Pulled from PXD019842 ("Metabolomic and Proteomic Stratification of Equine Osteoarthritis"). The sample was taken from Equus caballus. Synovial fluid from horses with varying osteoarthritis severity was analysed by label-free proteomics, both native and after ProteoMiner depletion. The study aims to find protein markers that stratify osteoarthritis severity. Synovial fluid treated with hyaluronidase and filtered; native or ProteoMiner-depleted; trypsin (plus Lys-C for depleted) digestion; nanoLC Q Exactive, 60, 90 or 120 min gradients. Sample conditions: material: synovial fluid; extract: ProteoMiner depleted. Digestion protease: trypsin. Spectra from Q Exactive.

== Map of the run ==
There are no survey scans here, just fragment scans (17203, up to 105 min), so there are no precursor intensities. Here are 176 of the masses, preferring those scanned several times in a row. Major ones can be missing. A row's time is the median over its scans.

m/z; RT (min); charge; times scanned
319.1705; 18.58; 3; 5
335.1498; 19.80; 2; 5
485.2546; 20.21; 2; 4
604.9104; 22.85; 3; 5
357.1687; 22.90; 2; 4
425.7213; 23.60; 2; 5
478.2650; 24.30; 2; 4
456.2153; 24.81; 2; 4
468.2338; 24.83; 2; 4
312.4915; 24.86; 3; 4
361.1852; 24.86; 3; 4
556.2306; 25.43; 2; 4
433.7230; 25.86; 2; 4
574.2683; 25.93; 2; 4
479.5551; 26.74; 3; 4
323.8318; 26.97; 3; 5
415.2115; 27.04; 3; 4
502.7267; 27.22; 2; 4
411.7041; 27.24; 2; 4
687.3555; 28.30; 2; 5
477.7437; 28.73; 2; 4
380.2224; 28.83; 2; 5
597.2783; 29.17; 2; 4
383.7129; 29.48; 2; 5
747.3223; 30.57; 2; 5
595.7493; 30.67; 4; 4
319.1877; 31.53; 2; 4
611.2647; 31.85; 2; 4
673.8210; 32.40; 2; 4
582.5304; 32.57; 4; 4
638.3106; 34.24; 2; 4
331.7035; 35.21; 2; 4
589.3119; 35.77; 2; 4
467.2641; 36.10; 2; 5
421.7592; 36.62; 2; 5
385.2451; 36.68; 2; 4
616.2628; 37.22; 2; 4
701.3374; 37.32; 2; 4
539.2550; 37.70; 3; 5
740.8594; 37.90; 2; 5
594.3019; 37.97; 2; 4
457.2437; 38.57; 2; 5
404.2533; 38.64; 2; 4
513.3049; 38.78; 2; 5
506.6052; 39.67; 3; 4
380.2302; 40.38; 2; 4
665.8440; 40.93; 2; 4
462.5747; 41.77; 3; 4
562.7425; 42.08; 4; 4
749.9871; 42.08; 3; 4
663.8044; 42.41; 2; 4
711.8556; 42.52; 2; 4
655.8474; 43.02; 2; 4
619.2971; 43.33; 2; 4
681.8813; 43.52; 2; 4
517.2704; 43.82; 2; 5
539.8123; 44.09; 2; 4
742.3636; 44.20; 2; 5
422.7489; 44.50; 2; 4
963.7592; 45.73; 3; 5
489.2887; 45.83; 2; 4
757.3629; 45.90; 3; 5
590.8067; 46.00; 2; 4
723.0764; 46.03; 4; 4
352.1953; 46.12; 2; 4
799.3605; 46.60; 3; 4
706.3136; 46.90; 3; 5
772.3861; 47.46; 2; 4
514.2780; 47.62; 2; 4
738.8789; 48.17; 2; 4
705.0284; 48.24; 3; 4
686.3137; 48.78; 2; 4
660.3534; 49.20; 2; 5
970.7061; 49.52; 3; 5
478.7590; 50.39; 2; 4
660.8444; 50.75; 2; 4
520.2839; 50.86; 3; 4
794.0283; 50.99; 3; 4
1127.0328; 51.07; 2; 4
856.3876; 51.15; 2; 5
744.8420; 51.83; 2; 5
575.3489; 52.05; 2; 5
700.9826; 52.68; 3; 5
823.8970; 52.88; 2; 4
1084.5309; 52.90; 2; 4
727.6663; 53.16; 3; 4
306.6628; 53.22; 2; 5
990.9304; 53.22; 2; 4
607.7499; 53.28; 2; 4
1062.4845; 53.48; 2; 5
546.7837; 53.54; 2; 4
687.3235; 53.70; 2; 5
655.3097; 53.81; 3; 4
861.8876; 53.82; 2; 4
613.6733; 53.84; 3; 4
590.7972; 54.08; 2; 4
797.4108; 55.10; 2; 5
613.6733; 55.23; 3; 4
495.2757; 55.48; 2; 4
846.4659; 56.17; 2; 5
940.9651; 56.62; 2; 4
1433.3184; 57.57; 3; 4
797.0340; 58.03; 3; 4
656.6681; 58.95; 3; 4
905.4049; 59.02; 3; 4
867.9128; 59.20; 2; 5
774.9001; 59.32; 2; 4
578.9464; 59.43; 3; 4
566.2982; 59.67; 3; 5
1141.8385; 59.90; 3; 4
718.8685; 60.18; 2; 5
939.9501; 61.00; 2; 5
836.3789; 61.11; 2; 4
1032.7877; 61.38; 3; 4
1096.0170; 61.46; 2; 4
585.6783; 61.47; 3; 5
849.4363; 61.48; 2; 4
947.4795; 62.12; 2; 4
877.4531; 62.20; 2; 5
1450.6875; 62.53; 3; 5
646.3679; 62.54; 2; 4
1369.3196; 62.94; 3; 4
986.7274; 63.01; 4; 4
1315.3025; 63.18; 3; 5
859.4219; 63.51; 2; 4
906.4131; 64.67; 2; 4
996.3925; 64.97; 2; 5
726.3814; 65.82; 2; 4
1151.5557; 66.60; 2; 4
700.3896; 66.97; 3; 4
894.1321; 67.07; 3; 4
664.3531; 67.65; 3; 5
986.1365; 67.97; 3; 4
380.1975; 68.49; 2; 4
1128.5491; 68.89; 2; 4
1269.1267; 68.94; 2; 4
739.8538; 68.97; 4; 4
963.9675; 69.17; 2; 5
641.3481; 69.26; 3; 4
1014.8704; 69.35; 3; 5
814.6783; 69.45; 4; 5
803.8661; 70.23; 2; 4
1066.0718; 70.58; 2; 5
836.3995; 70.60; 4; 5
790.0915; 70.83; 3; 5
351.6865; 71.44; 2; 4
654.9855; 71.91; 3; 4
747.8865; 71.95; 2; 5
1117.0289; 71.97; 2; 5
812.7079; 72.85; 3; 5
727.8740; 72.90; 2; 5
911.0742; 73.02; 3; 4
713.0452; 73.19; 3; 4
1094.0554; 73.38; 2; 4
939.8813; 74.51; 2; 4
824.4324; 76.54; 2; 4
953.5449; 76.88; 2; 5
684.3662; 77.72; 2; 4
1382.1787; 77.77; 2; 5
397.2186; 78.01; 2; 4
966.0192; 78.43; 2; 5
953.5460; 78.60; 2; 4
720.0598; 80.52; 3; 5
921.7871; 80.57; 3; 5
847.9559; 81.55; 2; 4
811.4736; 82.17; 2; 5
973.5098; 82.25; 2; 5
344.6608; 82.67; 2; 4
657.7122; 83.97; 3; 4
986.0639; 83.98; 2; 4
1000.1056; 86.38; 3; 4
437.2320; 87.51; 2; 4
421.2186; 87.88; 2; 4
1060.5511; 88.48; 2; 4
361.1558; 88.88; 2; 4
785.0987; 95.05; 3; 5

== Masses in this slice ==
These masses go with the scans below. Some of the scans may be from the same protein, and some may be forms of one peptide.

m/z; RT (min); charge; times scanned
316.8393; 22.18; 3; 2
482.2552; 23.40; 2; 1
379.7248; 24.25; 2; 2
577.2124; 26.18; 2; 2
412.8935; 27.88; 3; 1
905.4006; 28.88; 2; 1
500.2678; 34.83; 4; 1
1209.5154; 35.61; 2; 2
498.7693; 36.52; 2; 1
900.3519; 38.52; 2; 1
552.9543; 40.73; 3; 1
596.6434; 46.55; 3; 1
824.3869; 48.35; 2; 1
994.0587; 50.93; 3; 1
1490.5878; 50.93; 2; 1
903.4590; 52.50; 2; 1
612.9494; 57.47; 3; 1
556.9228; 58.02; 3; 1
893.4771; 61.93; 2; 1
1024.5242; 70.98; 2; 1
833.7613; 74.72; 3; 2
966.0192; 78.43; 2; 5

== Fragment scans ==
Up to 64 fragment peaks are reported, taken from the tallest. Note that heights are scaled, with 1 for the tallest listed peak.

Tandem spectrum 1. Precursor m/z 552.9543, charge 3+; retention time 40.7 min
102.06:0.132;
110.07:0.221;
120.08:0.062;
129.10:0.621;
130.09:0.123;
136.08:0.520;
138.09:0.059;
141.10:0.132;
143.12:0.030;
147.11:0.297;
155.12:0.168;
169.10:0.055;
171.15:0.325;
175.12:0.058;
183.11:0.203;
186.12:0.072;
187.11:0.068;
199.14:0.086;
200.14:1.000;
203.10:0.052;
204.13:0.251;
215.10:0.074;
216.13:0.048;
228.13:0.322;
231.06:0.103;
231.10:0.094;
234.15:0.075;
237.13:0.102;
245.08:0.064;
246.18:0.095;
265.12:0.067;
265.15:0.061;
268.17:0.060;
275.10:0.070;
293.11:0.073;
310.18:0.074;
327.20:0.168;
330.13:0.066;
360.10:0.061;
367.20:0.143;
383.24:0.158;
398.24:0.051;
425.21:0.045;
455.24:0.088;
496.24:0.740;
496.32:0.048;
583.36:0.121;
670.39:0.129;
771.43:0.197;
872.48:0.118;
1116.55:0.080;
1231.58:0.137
Identified fragments: 147.11 y_1; 246.18 y_2; 383.24 y_3; 496.32 y_4; 583.36 y_5; 670.39 y_6; 771.43 y_7; 872.48 y_8; 1116.55 y_10; 1231.58 y_11; 228.13 b_2; 327.20 b_3; 129.10 y_1-H2O; 130.09 y_1-NH3; 310.18 b_3-NH3; 200.14 a_2; 330.13 int. VDD; 360.10 int. DDE; 425.21 int. SSLH; 102.06 imm. E; 110.07 imm. H
Plausible peptides:
1) NLVVDDETTSSLHVK 0.99

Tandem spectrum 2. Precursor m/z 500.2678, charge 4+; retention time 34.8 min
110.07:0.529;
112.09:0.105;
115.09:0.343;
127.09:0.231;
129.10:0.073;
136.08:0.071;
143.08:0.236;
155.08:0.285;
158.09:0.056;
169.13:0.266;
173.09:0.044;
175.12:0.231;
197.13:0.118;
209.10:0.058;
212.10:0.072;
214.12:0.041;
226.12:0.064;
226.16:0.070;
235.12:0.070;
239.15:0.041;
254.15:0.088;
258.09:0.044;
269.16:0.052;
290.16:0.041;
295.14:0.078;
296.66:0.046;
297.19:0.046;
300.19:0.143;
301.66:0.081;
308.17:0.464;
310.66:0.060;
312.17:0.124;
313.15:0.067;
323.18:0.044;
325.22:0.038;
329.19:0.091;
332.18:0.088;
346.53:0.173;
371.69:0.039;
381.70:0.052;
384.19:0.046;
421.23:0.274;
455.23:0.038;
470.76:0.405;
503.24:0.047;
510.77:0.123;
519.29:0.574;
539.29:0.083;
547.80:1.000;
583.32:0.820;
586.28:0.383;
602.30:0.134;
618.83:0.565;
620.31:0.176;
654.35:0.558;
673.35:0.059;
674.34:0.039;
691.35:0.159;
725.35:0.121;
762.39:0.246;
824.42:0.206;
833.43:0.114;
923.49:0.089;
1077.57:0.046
Identified fragments: 175.12 y_1; 329.19 y_3; 586.28 y_5; 371.69 y_6^2; 421.23 y_7^2; 470.76 y_8^2; 519.29 y_9^2; 346.53 y_9^3; 547.80 y_10^2; 583.32 y_11^2; 618.83 y_12^2; 654.35 y_13^2; 308.17 b_3; 620.31 b_6; 310.66 b_6^2; 691.35 b_7; 762.39 b_8; 381.70 b_8^2; 833.43 b_9; 158.09 y_1-NH3; 312.17 y_3-NH3; 725.35 y_6-NH3; 824.42 y_7-NH3; 923.49 y_8-NH3; 510.77 y_9-NH3^2; 1077.57 y_10-NH3; 539.29 y_10-NH3^2; 290.16 b_3-H2O; 602.30 b_6-H2O; 301.66 b_6-H2O^2; 673.35 b_7-H2O; 115.09 int. AA-CO; 127.09 int. GP-CO; 143.08 int. AA; 155.08 int. GP; 169.13 int. PV-CO; 173.09 int. TA; 197.13 int. PV; 209.10 int. AH; 212.10 int. PN; 214.12 int. AAA; 226.12 int. AGP; 235.12 int. HP; 254.15 int. GPV; 258.09 int. PC[Carbamidomethyl]; 295.14 int. PNT-H2O; 313.15 int. PNT; 384.19 int. PNTA; 455.23 int. PNTAA; 110.07 imm. H; 112.09 imm. R-NH3
Plausible peptides:
1) VAHPNTAAAAGPVVRPC[Carbamidomethyl]PGR 0.99

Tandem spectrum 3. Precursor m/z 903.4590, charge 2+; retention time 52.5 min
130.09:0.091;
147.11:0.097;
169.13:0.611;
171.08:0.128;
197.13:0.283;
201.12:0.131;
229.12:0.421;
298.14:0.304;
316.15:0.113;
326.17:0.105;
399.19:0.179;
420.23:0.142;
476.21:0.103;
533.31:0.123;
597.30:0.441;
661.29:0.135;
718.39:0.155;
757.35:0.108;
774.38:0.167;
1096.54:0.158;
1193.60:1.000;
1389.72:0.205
Identified fragments: 147.11 y_1; 420.23 y_3; 533.31 y_4; 718.39 y_6; 1096.54 y_10; 1193.60 y_11; 597.30 y_11^2; 1389.72 y_13; 229.12 b_2; 316.15 b_3; 130.09 y_1-NH3; 298.14 b_3-H2O; 399.19 b_4-H2O; 201.12 a_2; 169.13 int. PV-CO; 197.13 int. PV; 476.21 int. PGGTY
Plausible peptides:
1) IDSTPVPGGTYNALC[Carbamidomethyl]IK 0.99

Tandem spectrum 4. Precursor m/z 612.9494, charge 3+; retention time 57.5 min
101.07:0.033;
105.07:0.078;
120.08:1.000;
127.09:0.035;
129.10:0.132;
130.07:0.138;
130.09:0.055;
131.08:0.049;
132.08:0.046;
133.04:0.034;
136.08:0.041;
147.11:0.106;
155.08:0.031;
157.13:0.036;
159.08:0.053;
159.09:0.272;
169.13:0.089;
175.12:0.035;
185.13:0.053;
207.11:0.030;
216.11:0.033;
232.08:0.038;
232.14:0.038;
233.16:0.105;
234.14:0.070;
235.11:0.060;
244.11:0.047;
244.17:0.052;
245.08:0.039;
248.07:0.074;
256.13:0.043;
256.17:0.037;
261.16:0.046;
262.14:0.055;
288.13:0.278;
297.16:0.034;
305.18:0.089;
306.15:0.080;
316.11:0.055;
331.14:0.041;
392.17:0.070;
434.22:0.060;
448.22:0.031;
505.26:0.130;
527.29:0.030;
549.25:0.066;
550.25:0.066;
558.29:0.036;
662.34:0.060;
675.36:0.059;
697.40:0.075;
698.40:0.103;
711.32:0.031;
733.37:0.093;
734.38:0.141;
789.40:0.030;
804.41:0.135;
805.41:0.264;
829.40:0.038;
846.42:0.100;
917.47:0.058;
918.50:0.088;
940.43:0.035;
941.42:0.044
Identified fragments: 175.12 y_1; 232.14 y_2; 392.17 y_3; 505.26 y_4; 675.36 y_6; 789.40 y_7; 846.42 y_8; 917.47 y_9; 248.07 b_2; 829.40 y_8-NH3; 133.04 imm. C(cam); 159.09 imm. W
Plausible peptides:
1) SC[Carbamidomethyl]VC[Carbamidomethyl]AVGWAGNGLLC[Carbamidomethyl]GR 0.99

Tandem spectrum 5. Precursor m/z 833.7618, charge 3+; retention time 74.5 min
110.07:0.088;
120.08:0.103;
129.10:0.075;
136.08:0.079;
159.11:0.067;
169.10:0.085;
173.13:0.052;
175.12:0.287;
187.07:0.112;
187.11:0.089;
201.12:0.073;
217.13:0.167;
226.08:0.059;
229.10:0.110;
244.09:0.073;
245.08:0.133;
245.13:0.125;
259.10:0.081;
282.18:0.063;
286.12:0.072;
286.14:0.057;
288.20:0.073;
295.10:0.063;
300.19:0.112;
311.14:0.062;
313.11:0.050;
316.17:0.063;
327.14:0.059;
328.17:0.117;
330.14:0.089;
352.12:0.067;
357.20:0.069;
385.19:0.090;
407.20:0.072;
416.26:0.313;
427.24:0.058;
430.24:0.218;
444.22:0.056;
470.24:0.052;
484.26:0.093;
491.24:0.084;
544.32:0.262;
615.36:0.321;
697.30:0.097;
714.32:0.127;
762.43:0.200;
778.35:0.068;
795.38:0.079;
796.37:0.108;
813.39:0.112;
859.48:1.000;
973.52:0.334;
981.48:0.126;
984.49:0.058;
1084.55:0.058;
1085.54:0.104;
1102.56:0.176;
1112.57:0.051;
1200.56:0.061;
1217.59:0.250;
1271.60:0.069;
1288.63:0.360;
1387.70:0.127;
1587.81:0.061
Identified fragments: 175.12 y_1; 288.20 y_2; 416.26 y_4; 544.32 y_5; 615.36 y_6; 762.43 y_7; 859.48 y_8; 430.24 y_8^2; 973.52 y_9; 1102.56 y_10; 1217.59 y_11; 1288.63 y_12; 1387.70 y_13; 1587.81 y_15; 187.11 b_2; 714.32 b_8; 813.39 b_9; 1112.57 b_12; 1084.55 y_10-H2O; 1085.54 y_10-NH3; 1200.56 y_11-NH3; 1271.60 y_12-NH3; 169.10 b_2-H2O; 697.30 b_8-NH3; 795.38 b_9-H2O; 796.37 b_9-NH3; 981.48 b_11-H2O; 159.11 a_2; 173.13 int. SL-CO; 187.07 int. AD; 201.12 int. SL; 217.13 int. PF-CO; 226.08 int. EN-H2O; 229.10 int. PM; 244.09 int. EN; 245.08 int. DE; 245.13 int. PF; 259.10 int. SNG; 282.18 int. VSL-H2O; 286.12 int. GPM; 286.14 int. VAD; 300.19 int. VSL; 316.17 int. PFA; 328.17 int. PMV; 330.14 int. SNGA; 385.19 int. GPMV; 427.24 int. PMVV; 444.22 int. PFAQ; 120.08 imm. F
Plausible peptides:
1) VSNGAGPMVVSLVADENPFAQGALR 0.99

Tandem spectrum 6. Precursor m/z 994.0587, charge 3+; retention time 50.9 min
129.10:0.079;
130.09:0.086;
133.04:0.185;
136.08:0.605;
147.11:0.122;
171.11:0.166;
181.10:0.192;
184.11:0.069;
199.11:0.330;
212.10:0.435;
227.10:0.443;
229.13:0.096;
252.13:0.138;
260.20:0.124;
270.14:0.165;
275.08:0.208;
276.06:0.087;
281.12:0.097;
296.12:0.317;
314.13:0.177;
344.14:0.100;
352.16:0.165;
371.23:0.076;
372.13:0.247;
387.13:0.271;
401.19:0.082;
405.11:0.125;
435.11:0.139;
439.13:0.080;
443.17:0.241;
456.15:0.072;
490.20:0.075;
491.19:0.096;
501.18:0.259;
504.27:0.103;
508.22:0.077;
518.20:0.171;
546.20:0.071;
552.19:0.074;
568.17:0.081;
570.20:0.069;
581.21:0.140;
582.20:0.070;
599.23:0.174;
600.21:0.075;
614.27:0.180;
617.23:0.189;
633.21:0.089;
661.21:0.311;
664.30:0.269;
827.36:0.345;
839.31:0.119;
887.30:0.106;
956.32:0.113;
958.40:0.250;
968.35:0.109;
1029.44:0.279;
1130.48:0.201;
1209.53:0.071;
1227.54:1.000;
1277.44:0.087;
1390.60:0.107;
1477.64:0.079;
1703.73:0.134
Identified fragments: 147.11 y_1; 260.20 y_2; 504.27 y_4; 664.30 y_5; 827.36 y_6; 958.40 y_7; 1029.44 y_8; 1130.48 y_9; 1227.54 y_10; 614.27 y_10^2; 1390.60 y_11; 1477.64 y_12; 1703.73 y_14; 546.20 b_5; 617.23 b_6; 1277.44 b_11; 129.10 y_1-H2O; 130.09 y_1-NH3; 371.23 y_3-H2O; 1209.53 y_10-H2O; 599.23 b_6-H2O; 600.21 b_6-NH3; 518.20 a_5; 171.11 int. PT-CO; 181.10 int. PT-H2O; 184.11 int. PN-CO; 199.11 int. PT; 212.10 int. PN; 227.10 int. PE; 252.13 int. PTA-H2O; 270.14 int. PTA; 275.08 int. NC[Carbamidomethyl]; 276.06 int. C[Carbamidomethyl]D; 296.12 int. PES-H2O; 314.13 int. PES; 372.13 int. PNC[Carbamidomethyl]; 387.13 int. PEC[Carbamidomethyl]; 401.19 int. PTAM; 405.11 int. C[Carbamidomethyl]DE; 435.11 int. C[Carbamidomethyl]NC[Carbamidomethyl]; 439.13 int. YC[Carbamidomethyl]D; 443.17 int. PNC[Carbamidomethyl]A; 501.18 int. PEC[Carbamidomethyl]N; 568.17 int. YC[Carbamidomethyl]DE; 661.21 int. PEC[Carbamidomethyl]NC[Carbamidomethyl]; 133.04 imm. C(cam); 136.08 imm. Y
Plausible peptides:
1) SSPNC[Carbamidomethyl]APEC[Carbamidomethyl]NC[Carbamidomethyl]PESYPTAMYC[Carbamidomethyl]DELK 0.99

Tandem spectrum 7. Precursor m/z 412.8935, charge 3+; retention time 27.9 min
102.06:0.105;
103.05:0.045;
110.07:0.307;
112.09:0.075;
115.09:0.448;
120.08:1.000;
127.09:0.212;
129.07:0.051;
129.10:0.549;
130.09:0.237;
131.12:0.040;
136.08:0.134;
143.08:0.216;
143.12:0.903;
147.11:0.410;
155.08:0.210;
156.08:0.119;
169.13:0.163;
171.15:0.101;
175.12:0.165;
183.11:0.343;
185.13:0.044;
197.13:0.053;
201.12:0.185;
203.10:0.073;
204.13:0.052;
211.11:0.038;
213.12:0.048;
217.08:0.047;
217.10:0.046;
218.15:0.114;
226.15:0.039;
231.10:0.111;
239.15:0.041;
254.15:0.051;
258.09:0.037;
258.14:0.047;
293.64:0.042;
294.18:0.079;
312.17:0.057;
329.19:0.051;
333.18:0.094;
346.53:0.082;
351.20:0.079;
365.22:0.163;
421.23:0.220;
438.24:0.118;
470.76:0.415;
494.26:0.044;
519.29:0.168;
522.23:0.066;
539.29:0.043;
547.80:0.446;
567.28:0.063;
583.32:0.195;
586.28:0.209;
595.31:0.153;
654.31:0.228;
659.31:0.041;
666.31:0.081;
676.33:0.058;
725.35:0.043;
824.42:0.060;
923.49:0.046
Relative to scan 2, this peptide measures about 761.38 Da lighter. Shared peaks include scan 2's y_3, y_5, y_7^2, y_8^2, y_9^2, y_9^3, y_10^2 and y_11^2.
Identified fragments: 175.12 y_1; 329.19 y_3; 586.28 y_5; 293.64 y_5^2; 421.23 y_7^2; 470.76 y_8^2; 519.29 y_9^2; 346.53 y_9^3; 547.80 y_10^2; 583.32 y_11^2; 143.08 b_2; 312.17 y_3-NH3; 725.35 y_6-NH3; 824.42 y_7-NH3; 923.49 y_8-NH3; 539.29 y_10-NH3^2; 494.26 b_10-H2O^2; 115.09 a_2; 254.15 int. GPV; 112.09 imm. R-NH3
Plausible peptides:
1) AAGPVVRPC[Carbamidomethyl]PGR 0.99

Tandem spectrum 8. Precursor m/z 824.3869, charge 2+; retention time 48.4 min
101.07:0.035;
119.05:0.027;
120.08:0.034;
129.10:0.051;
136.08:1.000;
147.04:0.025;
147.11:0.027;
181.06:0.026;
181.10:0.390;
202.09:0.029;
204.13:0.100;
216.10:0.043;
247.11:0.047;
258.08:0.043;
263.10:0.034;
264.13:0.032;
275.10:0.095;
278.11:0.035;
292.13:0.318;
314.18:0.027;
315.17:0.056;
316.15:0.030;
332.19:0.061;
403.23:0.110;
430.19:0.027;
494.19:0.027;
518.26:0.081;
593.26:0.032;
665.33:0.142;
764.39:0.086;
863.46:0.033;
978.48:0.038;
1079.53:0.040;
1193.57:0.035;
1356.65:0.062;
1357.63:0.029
Identified fragments: 147.11 y_1; 204.13 y_2; 332.19 y_3; 403.23 y_4; 518.26 y_5; 665.33 y_6; 764.39 y_7; 863.46 y_8; 978.48 y_9; 1079.53 y_10; 1193.57 y_11; 1356.65 y_12; 292.13 b_2; 129.10 y_1-H2O; 314.18 y_3-H2O; 315.17 y_3-NH3; 275.10 b_2-NH3; 264.13 a_2; 216.10 int. NT; 263.10 int. FD; 278.11 int. YN; 316.15 int. TDV; 430.19 int. NTDV; 494.19 int. YNTD; 101.07 imm. Q; 120.08 imm. F; 136.08 imm. Y
Plausible peptides:
1) YQYNTDVVFDAQGK 0.99

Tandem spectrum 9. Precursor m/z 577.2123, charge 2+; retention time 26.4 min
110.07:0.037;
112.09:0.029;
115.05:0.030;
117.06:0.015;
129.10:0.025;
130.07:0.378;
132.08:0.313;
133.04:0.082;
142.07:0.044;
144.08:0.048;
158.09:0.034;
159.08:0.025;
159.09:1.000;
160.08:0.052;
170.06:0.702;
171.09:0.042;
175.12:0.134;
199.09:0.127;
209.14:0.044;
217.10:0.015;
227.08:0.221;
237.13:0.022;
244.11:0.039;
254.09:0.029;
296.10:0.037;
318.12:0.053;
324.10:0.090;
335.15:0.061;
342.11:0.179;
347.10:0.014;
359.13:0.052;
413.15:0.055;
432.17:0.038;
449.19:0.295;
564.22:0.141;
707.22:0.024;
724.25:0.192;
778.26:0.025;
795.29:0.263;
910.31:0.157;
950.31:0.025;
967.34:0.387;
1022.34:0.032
Identified fragments: 175.12 y_1; 335.15 y_2; 449.19 y_3; 564.22 y_4; 724.25 y_5; 795.29 y_6; 910.31 y_7; 967.34 y_8; 244.11 b_2; 359.13 b_3; 158.09 y_1-NH3; 318.12 y_2-NH3; 432.17 y_3-NH3; 707.22 y_5-NH3; 778.26 y_6-NH3; 950.31 y_8-NH3; 347.10 int. DAC[Carbamidomethyl]; 112.09 imm. R-NH3; 133.04 imm. C(cam); 159.09 imm. W
Plausible peptides:
1) WGDAC[Carbamidomethyl]DNC[Carbamidomethyl]R 0.99

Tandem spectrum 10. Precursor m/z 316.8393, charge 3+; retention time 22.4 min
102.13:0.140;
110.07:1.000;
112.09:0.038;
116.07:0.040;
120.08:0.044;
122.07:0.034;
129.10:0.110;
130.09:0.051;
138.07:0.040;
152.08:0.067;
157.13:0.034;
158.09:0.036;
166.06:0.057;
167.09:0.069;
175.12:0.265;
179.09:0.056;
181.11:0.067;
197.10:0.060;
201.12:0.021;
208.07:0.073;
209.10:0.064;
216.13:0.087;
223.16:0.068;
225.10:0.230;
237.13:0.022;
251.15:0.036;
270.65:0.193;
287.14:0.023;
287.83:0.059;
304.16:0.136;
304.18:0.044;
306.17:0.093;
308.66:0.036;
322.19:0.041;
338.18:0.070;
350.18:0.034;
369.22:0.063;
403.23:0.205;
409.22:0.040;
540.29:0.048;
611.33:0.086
Identified fragments: 175.12 y_1; 304.16 y_2; 403.23 y_3; 540.29 y_4; 270.65 y_4^2; 611.33 y_5; 306.17 y_5^2; 287.83 y_7^3; 225.10 b_2; 338.18 b_3; 409.22 b_4; 158.09 y_1-NH3; 287.14 y_2-NH3; 197.10 a_2; 181.11 int. AH-CO; 209.10 int. AH; 223.16 int. HI-CO; 237.13 int. HV; 251.15 int. HI; 322.19 int. HIA; 110.07 imm. H; 112.09 imm. R-NH3
Plausible peptides:
1) SHIAHVER 0.99

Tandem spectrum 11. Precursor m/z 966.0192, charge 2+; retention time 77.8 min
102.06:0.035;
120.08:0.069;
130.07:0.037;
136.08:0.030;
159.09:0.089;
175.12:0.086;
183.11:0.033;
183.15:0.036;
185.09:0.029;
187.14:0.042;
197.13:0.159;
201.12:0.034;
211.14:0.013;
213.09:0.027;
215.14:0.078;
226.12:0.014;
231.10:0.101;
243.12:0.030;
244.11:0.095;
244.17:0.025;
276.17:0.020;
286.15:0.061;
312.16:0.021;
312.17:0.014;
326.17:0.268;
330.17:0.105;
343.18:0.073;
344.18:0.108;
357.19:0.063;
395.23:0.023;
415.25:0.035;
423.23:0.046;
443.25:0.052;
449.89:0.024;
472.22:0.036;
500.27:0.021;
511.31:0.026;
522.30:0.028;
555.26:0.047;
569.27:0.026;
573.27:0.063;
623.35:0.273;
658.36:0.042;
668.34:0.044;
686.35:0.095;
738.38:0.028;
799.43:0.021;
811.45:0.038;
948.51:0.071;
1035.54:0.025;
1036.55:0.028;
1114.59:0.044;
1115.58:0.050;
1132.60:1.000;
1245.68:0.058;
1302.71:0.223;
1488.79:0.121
Identified fragments: 175.12 y_1; 276.17 y_2; 423.23 y_3; 522.30 y_4; 623.35 y_5; 738.38 y_6; 948.51 y_8; 1035.54 y_9; 1132.60 y_10; 1245.68 y_11; 1302.71 y_12; 1488.79 y_13; 215.14 b_2; 344.18 b_3; 443.25 b_4; 686.35 b_6; 799.43 b_7; 1114.59 y_10-H2O; 1115.58 y_10-NH3; 197.13 b_2-H2O; 326.17 b_3-H2O; 668.34 b_6-H2O; 187.14 a_2; 415.25 a_4; 658.36 a_6; 183.11 int. TV-H2O; 183.15 int. IP-CO; 185.09 int. PS; 201.12 int. TV; 211.14 int. IP; 213.09 int. TE-H2O; 231.10 int. TE; 244.11 int. WG; 286.15 int. VW; 312.16 int. TEV-H2O; 330.17 int. TEV; 343.18 int. VWG; 357.19 int. WGI; 395.23 int. IPSP; 472.22 int. EVWG; 102.06 imm. E; 120.08 imm. F; 159.09 imm. W; 1036.55 y_9 iso1
Plausible peptides:
1) ITEVWGIPSPIDTVFTR 0.99

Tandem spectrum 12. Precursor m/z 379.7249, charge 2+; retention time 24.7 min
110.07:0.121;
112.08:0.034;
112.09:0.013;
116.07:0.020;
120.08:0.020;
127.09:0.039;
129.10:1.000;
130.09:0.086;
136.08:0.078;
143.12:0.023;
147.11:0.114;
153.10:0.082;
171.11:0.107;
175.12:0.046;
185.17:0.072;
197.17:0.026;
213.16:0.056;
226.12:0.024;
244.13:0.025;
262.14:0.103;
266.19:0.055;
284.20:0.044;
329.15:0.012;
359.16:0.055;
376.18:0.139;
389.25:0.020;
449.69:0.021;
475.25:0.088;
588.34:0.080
Identified fragments: 147.11 y_1; 262.14 y_2; 376.18 y_3; 475.25 y_4; 588.34 y_5; 171.11 b_2; 284.20 b_3; 129.10 y_1-H2O; 130.09 y_1-NH3; 244.13 y_2-H2O; 359.16 y_3-NH3; 153.10 b_2-H2O; 266.19 b_3-H2O; 143.12 a_2; 329.15 int. VND
Plausible peptides:
1) LGLVNDK 0.99

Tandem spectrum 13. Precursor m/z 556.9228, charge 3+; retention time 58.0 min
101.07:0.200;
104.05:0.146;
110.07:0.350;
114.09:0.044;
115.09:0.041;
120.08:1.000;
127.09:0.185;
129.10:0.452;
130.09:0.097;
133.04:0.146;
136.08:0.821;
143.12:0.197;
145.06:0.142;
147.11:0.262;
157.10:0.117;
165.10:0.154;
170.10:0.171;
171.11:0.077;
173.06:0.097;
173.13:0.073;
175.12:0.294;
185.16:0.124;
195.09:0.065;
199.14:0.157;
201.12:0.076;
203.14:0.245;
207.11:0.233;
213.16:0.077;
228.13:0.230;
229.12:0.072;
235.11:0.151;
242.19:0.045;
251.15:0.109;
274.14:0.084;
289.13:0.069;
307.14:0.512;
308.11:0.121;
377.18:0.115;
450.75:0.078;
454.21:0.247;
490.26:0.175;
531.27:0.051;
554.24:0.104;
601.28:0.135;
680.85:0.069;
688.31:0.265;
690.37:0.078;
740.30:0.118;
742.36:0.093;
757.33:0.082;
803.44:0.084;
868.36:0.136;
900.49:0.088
Identified fragments: 147.11 y_1; 307.14 y_2; 454.21 y_3; 601.28 y_4; 688.31 y_5; 173.06 b_2; 554.24 b_5; 740.30 b_7; 868.36 b_8; 129.10 y_1-H2O; 130.09 y_1-NH3; 289.13 y_2-H2O; 145.06 a_2; 101.07 imm. Q; 104.05 imm. M; 110.07 imm. H; 120.08 imm. F; 133.04 imm. C(cam)
Plausible peptides:
1) N[Deamidated]GMLHGEQISFFC[Carbamidomethyl]K 0.98

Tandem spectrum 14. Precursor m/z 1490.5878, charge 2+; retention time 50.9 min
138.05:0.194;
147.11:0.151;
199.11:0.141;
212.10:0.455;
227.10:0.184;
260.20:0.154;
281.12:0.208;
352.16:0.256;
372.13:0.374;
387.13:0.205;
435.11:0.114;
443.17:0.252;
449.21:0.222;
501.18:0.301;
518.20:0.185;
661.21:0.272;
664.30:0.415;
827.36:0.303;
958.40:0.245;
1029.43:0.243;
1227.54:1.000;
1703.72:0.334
Same neutral mass as scan 6, in a different charge state and at about the same time. The peaks in common include scan 6's y_1, y_2, y_5, y_6, y_7, y_8, y_10 and y_14.
Identified fragments: 147.11 y_1; 260.20 y_2; 664.30 y_5; 827.36 y_6; 958.40 y_7; 1029.43 y_8; 1227.54 y_10; 1703.72 y_14; 199.11 int. PT; 212.10 int. PN; 227.10 int. PE; 372.13 int. PNC[Carbamidomethyl]; 387.13 int. PEC[Carbamidomethyl]; 435.11 int. C[Carbamidomethyl]NC[Carbamidomethyl]; 443.17 int. PNC[Carbamidomethyl]A; 501.18 int. PEC[Carbamidomethyl]N; 661.21 int. PEC[Carbamidomethyl]NC[Carbamidomethyl]
Plausible peptides:
1) SSPNC[Carbamidomethyl]APEC[Carbamidomethyl]NC[Carbamidomethyl]PESYPTAMYC[Carbamidomethyl]DELK 0.90

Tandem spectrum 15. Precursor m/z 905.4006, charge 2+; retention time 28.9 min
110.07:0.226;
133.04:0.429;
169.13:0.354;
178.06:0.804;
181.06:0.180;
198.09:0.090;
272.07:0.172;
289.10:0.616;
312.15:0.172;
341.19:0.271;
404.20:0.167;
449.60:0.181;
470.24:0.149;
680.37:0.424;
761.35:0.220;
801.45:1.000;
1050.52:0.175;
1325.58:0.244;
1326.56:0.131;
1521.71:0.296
Identified fragments: 341.19 y_3; 470.24 y_4; 680.37 y_6; 1050.52 y_10; 1325.58 y_12; 1521.71 y_14; 761.35 y_14^2; 289.10 b_2; 272.07 b_2-NH3; 133.04 a_1; 312.15 int. PVD; 110.07 imm. H
Plausible peptides:
1) C[Carbamidomethyl]QPVDC[Carbamidomethyl]GSPEPIEHGK 0.90

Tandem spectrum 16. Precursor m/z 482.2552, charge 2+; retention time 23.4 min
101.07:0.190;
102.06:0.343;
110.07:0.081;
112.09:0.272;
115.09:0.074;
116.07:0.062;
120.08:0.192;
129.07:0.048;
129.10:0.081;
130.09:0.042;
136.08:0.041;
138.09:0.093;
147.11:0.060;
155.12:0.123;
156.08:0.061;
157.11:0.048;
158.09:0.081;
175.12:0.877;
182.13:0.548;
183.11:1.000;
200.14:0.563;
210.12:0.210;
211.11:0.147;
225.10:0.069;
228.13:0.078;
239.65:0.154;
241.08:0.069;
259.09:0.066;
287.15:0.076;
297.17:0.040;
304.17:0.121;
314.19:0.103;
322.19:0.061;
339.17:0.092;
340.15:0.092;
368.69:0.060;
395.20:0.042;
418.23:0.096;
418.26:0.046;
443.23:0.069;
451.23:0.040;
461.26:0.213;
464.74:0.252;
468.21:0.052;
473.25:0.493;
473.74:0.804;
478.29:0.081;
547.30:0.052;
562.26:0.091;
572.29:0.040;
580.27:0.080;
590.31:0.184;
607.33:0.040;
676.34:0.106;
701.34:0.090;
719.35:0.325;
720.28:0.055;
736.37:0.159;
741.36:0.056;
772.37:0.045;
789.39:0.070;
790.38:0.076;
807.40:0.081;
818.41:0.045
Identified fragments: 175.12 y_1; 478.29 y_3; 607.33 y_4; 304.17 y_4^2; 736.37 y_5; 368.69 y_5^2; 418.23 y_6^2; 228.13 b_2; 789.39 b_6; 395.20 b_6^2; 157.11 y_1-H2O; 158.09 y_1-NH3; 314.19 y_2-NH3; 461.26 y_3-NH3; 590.31 y_4-NH3; 719.35 y_5-NH3; 818.41 y_6-NH3; 210.12 b_2-H2O; 211.11 b_2-NH3; 339.17 b_3-H2O; 340.15 b_3-NH3; 468.21 b_4-H2O; 772.37 b_6-NH3; 101.07 a_1; 200.14 a_2; 473.25 p-H2O^2; 473.74 p-NH3^2; 241.08 int. EE-H2O; 259.09 int. EE; 562.26 int. EEFR; 102.06 imm. E; 112.09 imm. R-NH3; 120.08 imm. F
Plausible peptides:
1) QVEEFRR 0.99

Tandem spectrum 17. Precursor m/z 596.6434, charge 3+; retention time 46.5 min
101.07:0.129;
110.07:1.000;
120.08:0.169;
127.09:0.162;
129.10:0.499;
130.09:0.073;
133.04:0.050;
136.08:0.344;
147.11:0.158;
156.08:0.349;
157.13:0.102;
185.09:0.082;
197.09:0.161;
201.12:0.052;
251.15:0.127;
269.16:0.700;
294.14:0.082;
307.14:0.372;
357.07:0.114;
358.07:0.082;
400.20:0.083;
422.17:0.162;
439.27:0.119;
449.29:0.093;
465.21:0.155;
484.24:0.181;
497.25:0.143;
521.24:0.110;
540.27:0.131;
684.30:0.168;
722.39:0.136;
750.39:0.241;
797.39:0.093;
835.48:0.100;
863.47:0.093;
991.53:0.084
Identified fragments: 147.11 y_1; 307.14 y_2; 422.17 y_3; 521.24 y_4; 684.30 y_5; 797.39 y_6; 750.39 b_8; 863.47 b_9; 991.53 b_10; 129.10 y_1-H2O; 130.09 y_1-NH3; 127.09 a_2; 722.39 a_8; 835.48 a_9; 101.07 imm. Q; 133.04 imm. C(cam); 136.08 imm. Y
Plausible peptides:
1) GPSRPSPALQLYVDC[Carbamidomethyl]K 0.99

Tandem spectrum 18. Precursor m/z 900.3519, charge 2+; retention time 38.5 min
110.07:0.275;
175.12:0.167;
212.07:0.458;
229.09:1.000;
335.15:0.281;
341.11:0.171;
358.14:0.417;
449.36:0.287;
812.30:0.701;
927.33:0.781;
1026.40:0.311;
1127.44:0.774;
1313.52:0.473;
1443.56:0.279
Identified fragments: 175.12 y_1; 335.15 y_2; 812.30 y_6; 927.33 y_7; 1026.40 y_8; 1127.44 y_9; 1313.52 y_10; 229.09 b_2; 358.14 b_3; 212.07 b_2-NH3; 341.11 b_3-NH3
Plausible peptides:
1) NNEEWTVDSC[Carbamidomethyl]TEC[Carbamidomethyl]R 0.99

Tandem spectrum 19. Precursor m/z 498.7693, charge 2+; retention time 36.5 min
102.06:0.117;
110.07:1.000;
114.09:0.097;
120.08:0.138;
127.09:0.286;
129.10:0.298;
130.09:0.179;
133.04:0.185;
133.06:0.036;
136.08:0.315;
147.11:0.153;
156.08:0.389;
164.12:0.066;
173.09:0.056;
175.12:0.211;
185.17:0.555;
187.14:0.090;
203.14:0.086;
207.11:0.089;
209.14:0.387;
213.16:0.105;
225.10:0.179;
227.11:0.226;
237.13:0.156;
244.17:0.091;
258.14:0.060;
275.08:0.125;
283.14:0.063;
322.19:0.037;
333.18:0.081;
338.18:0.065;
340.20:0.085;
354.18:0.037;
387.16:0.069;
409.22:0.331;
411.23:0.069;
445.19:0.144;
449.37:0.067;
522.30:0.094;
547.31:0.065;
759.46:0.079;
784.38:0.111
Identified fragments: 156.08 y_1; 227.11 y_2; 340.20 y_3; 411.23 y_4; 784.38 y_8; 213.16 b_2; 322.19 y_3-H2O; 185.17 a_2; 275.08 int. GGC[Carbamidomethyl]; 110.07 imm. H; 133.04 imm. C(cam)
Plausible peptides:
1) IVGGC[Carbamidomethyl]VAIAH 0.99

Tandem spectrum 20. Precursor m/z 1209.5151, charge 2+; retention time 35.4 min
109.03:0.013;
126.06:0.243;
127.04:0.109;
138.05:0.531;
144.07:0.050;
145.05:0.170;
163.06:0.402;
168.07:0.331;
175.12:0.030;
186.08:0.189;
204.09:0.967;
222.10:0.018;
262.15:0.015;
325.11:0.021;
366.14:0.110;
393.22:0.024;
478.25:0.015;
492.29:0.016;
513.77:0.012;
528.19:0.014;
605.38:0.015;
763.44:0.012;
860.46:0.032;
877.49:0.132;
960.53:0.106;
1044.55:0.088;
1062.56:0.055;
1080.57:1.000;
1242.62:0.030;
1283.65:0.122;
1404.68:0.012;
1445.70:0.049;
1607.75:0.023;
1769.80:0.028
Identified fragments: 175.12 y_1; 393.22 y_3; 492.29 y_4; 605.38 y_5; 763.44 y_7; 138.05 HexNAc fragment; 144.07 HexNAc fragment; 168.07 HexNAc-2H2O; 186.08 HexNAc-H2O; 204.09 HexNAc; 366.14 HexHexNAc; 528.19 Hex2HexNAc; 877.49 Y0; 1080.57 Y1; 1283.65 Y2; 1445.70 Y3; 1607.75 Y4; 1769.80 Y5
Plausible peptides:
1) N[Glycan:HexNAc2Hex7]GTLVAFR 0.90

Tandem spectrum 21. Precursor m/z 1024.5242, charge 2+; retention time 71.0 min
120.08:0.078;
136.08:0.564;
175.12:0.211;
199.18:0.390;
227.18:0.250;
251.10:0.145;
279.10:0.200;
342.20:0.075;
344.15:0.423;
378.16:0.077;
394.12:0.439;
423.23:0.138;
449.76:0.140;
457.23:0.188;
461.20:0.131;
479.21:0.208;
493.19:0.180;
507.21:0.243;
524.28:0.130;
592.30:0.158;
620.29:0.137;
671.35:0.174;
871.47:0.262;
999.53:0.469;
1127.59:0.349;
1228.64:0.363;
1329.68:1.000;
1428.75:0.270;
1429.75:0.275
Identified fragments: 175.12 y_1; 423.23 y_3; 524.28 y_4; 671.35 y_5; 871.47 y_7; 999.53 y_9; 1127.59 y_10; 1228.64 y_11; 1329.68 y_12; 1428.75 y_13; 227.18 b_2; 342.20 b_3; 457.23 b_4; 620.29 b_5; 199.18 a_2; 592.30 a_5; 251.10 int. DY-CO; 279.10 int. DY; 344.15 int. LDD; 378.16 int. DYV; 394.12 int. DDY; 479.21 int. DYVT; 493.19 int. DDYV; 507.21 int. LDDY; 120.08 imm. F; 136.08 imm. Y; 1429.75 y_13 iso1
Plausible peptides:
1) ILDDYVTTQGASLFTFTR 0.99

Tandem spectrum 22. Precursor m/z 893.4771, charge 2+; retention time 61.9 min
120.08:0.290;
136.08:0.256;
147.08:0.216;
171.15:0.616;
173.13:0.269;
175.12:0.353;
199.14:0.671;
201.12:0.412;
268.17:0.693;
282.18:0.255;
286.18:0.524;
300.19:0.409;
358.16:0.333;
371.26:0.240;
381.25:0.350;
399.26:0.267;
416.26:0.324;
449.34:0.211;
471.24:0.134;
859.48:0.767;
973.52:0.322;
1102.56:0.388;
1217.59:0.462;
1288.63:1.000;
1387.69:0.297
Against scan 5, this peptide measures about 713.32 Da lighter. The peaks in common include that scan's y_1, y_4, y_8, y_9, y_10, y_11, y_12 and y_13. Moved by the same mass: scan 5's b_12 to 399.26 (b_4 here).
Identified fragments: 175.12 y_1; 416.26 y_4; 859.48 y_8; 973.52 y_9; 1102.56 y_10; 1217.59 y_11; 1288.63 y_12; 1387.69 y_13; 199.14 b_2; 286.18 b_3; 399.26 b_4; 268.17 b_3-H2O; 381.25 b_4-H2O; 171.15 a_2; 371.26 a_4; 173.13 int. SL-CO; 201.12 int. SL; 282.18 int. VSL-H2O; 300.19 int. VSL; 120.08 imm. F
Plausible peptides:
1) VVSLVADENPFAQGALR 0.99

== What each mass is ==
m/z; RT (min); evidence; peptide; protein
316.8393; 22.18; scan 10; SHIAHVER; GSN
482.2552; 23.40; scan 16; QVEEFRR; APOA4
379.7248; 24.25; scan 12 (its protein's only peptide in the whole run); LGLVNDK; UPF2 (rests on one peptide)
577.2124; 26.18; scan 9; WGDAC[Carbamidomethyl]DNC[Carbamidomethyl]R; COMP
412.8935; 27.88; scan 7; AAGPVVRPC[Carbamidomethyl]PGR; AHSG
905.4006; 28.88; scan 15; C[Carbamidomethyl]QPVDC[Carbamidomethyl]GSPEPIEHGK; C1S
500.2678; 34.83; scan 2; VAHPNTAAAAGPVVRPC[Carbamidomethyl]PGR; AHSG
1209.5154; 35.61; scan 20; N[Glycan:HexNAc2Hex7]GTLVAFR; SMB domain-containing protein (F6VTD3)
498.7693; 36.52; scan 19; IVGGC[Carbamidomethyl]VAIAH; PLG
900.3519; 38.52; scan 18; NNEEWTVDSC[Carbamidomethyl]TEC[Carbamidomethyl]R; THBS1
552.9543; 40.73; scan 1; NLVVDDETTSSLHVK; COL14A1
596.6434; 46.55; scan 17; GPSRPSPALQLYVDC[Carbamidomethyl]K; THBS3
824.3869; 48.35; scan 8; YQYNTDVVFDAQGK; VNN1
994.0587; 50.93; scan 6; SSPNC[Carbamidomethyl]APEC[Carbamidomethyl]NC[Carbamidomethyl]PESYPTAMYC[Carbamidomethyl]DELK; LUM
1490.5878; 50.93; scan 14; SSPNC[Carbamidomethyl]APEC[Carbamidomethyl]NC[Carbamidomethyl]PESYPTAMYC[Carbamidomethyl]DELK; LUM
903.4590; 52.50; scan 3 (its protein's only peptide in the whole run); IDSTPVPGGTYNALC[Carbamidomethyl]IK; SUSD5 (rests on one peptide)
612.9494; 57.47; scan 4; SC[Carbamidomethyl]VC[Carbamidomethyl]AVGWAGNGLLC[Carbamidomethyl]GR; COMP
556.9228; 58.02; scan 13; N[Deamidated]GMLHGEQISFFC[Carbamidomethyl]K; APOH
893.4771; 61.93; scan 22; VVSLVADENPFAQGALR; GSN
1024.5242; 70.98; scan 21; ILDDYVTTQGASLFTFTR; PLG
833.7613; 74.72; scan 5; VSNGAGPMVVSLVADENPFAQGALR; GSN
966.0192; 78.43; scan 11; ITEVWGIPSPIDTVFTR; SMB domain-containing protein (F6VTD3)

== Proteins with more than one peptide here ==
- Scans 2 and 7: 2 peptides of Alpha-2-HS-glycoprotein (AHSG, A0A5F5Q0V8). These scans cover residues 338-357 of its 363 residues.
- Scans 4 and 9: 2 peptides of Cartilage oligomeric matrix protein (COMP, F6U3D3). These scans cover residues 256-272 and 348-356 of its 761 residues.
- Scans 5, 10 and 22: 3 peptides of Gelsolin (GSN, Q28372). These scans cover residues 252-276 and 361-368 of its 731 residues.
- Scans 11 and 20: 2 peptides of SMB domain-containing protein (F6VTD3). These scans cover residues 125-132 and 151-167 of its 374 residues.
- Scans 19 and 21: 2 peptides of Plasminogen (PLG, A0A9L0SQ87). These scans cover residues 88-105 and 649-658 of its 878 residues.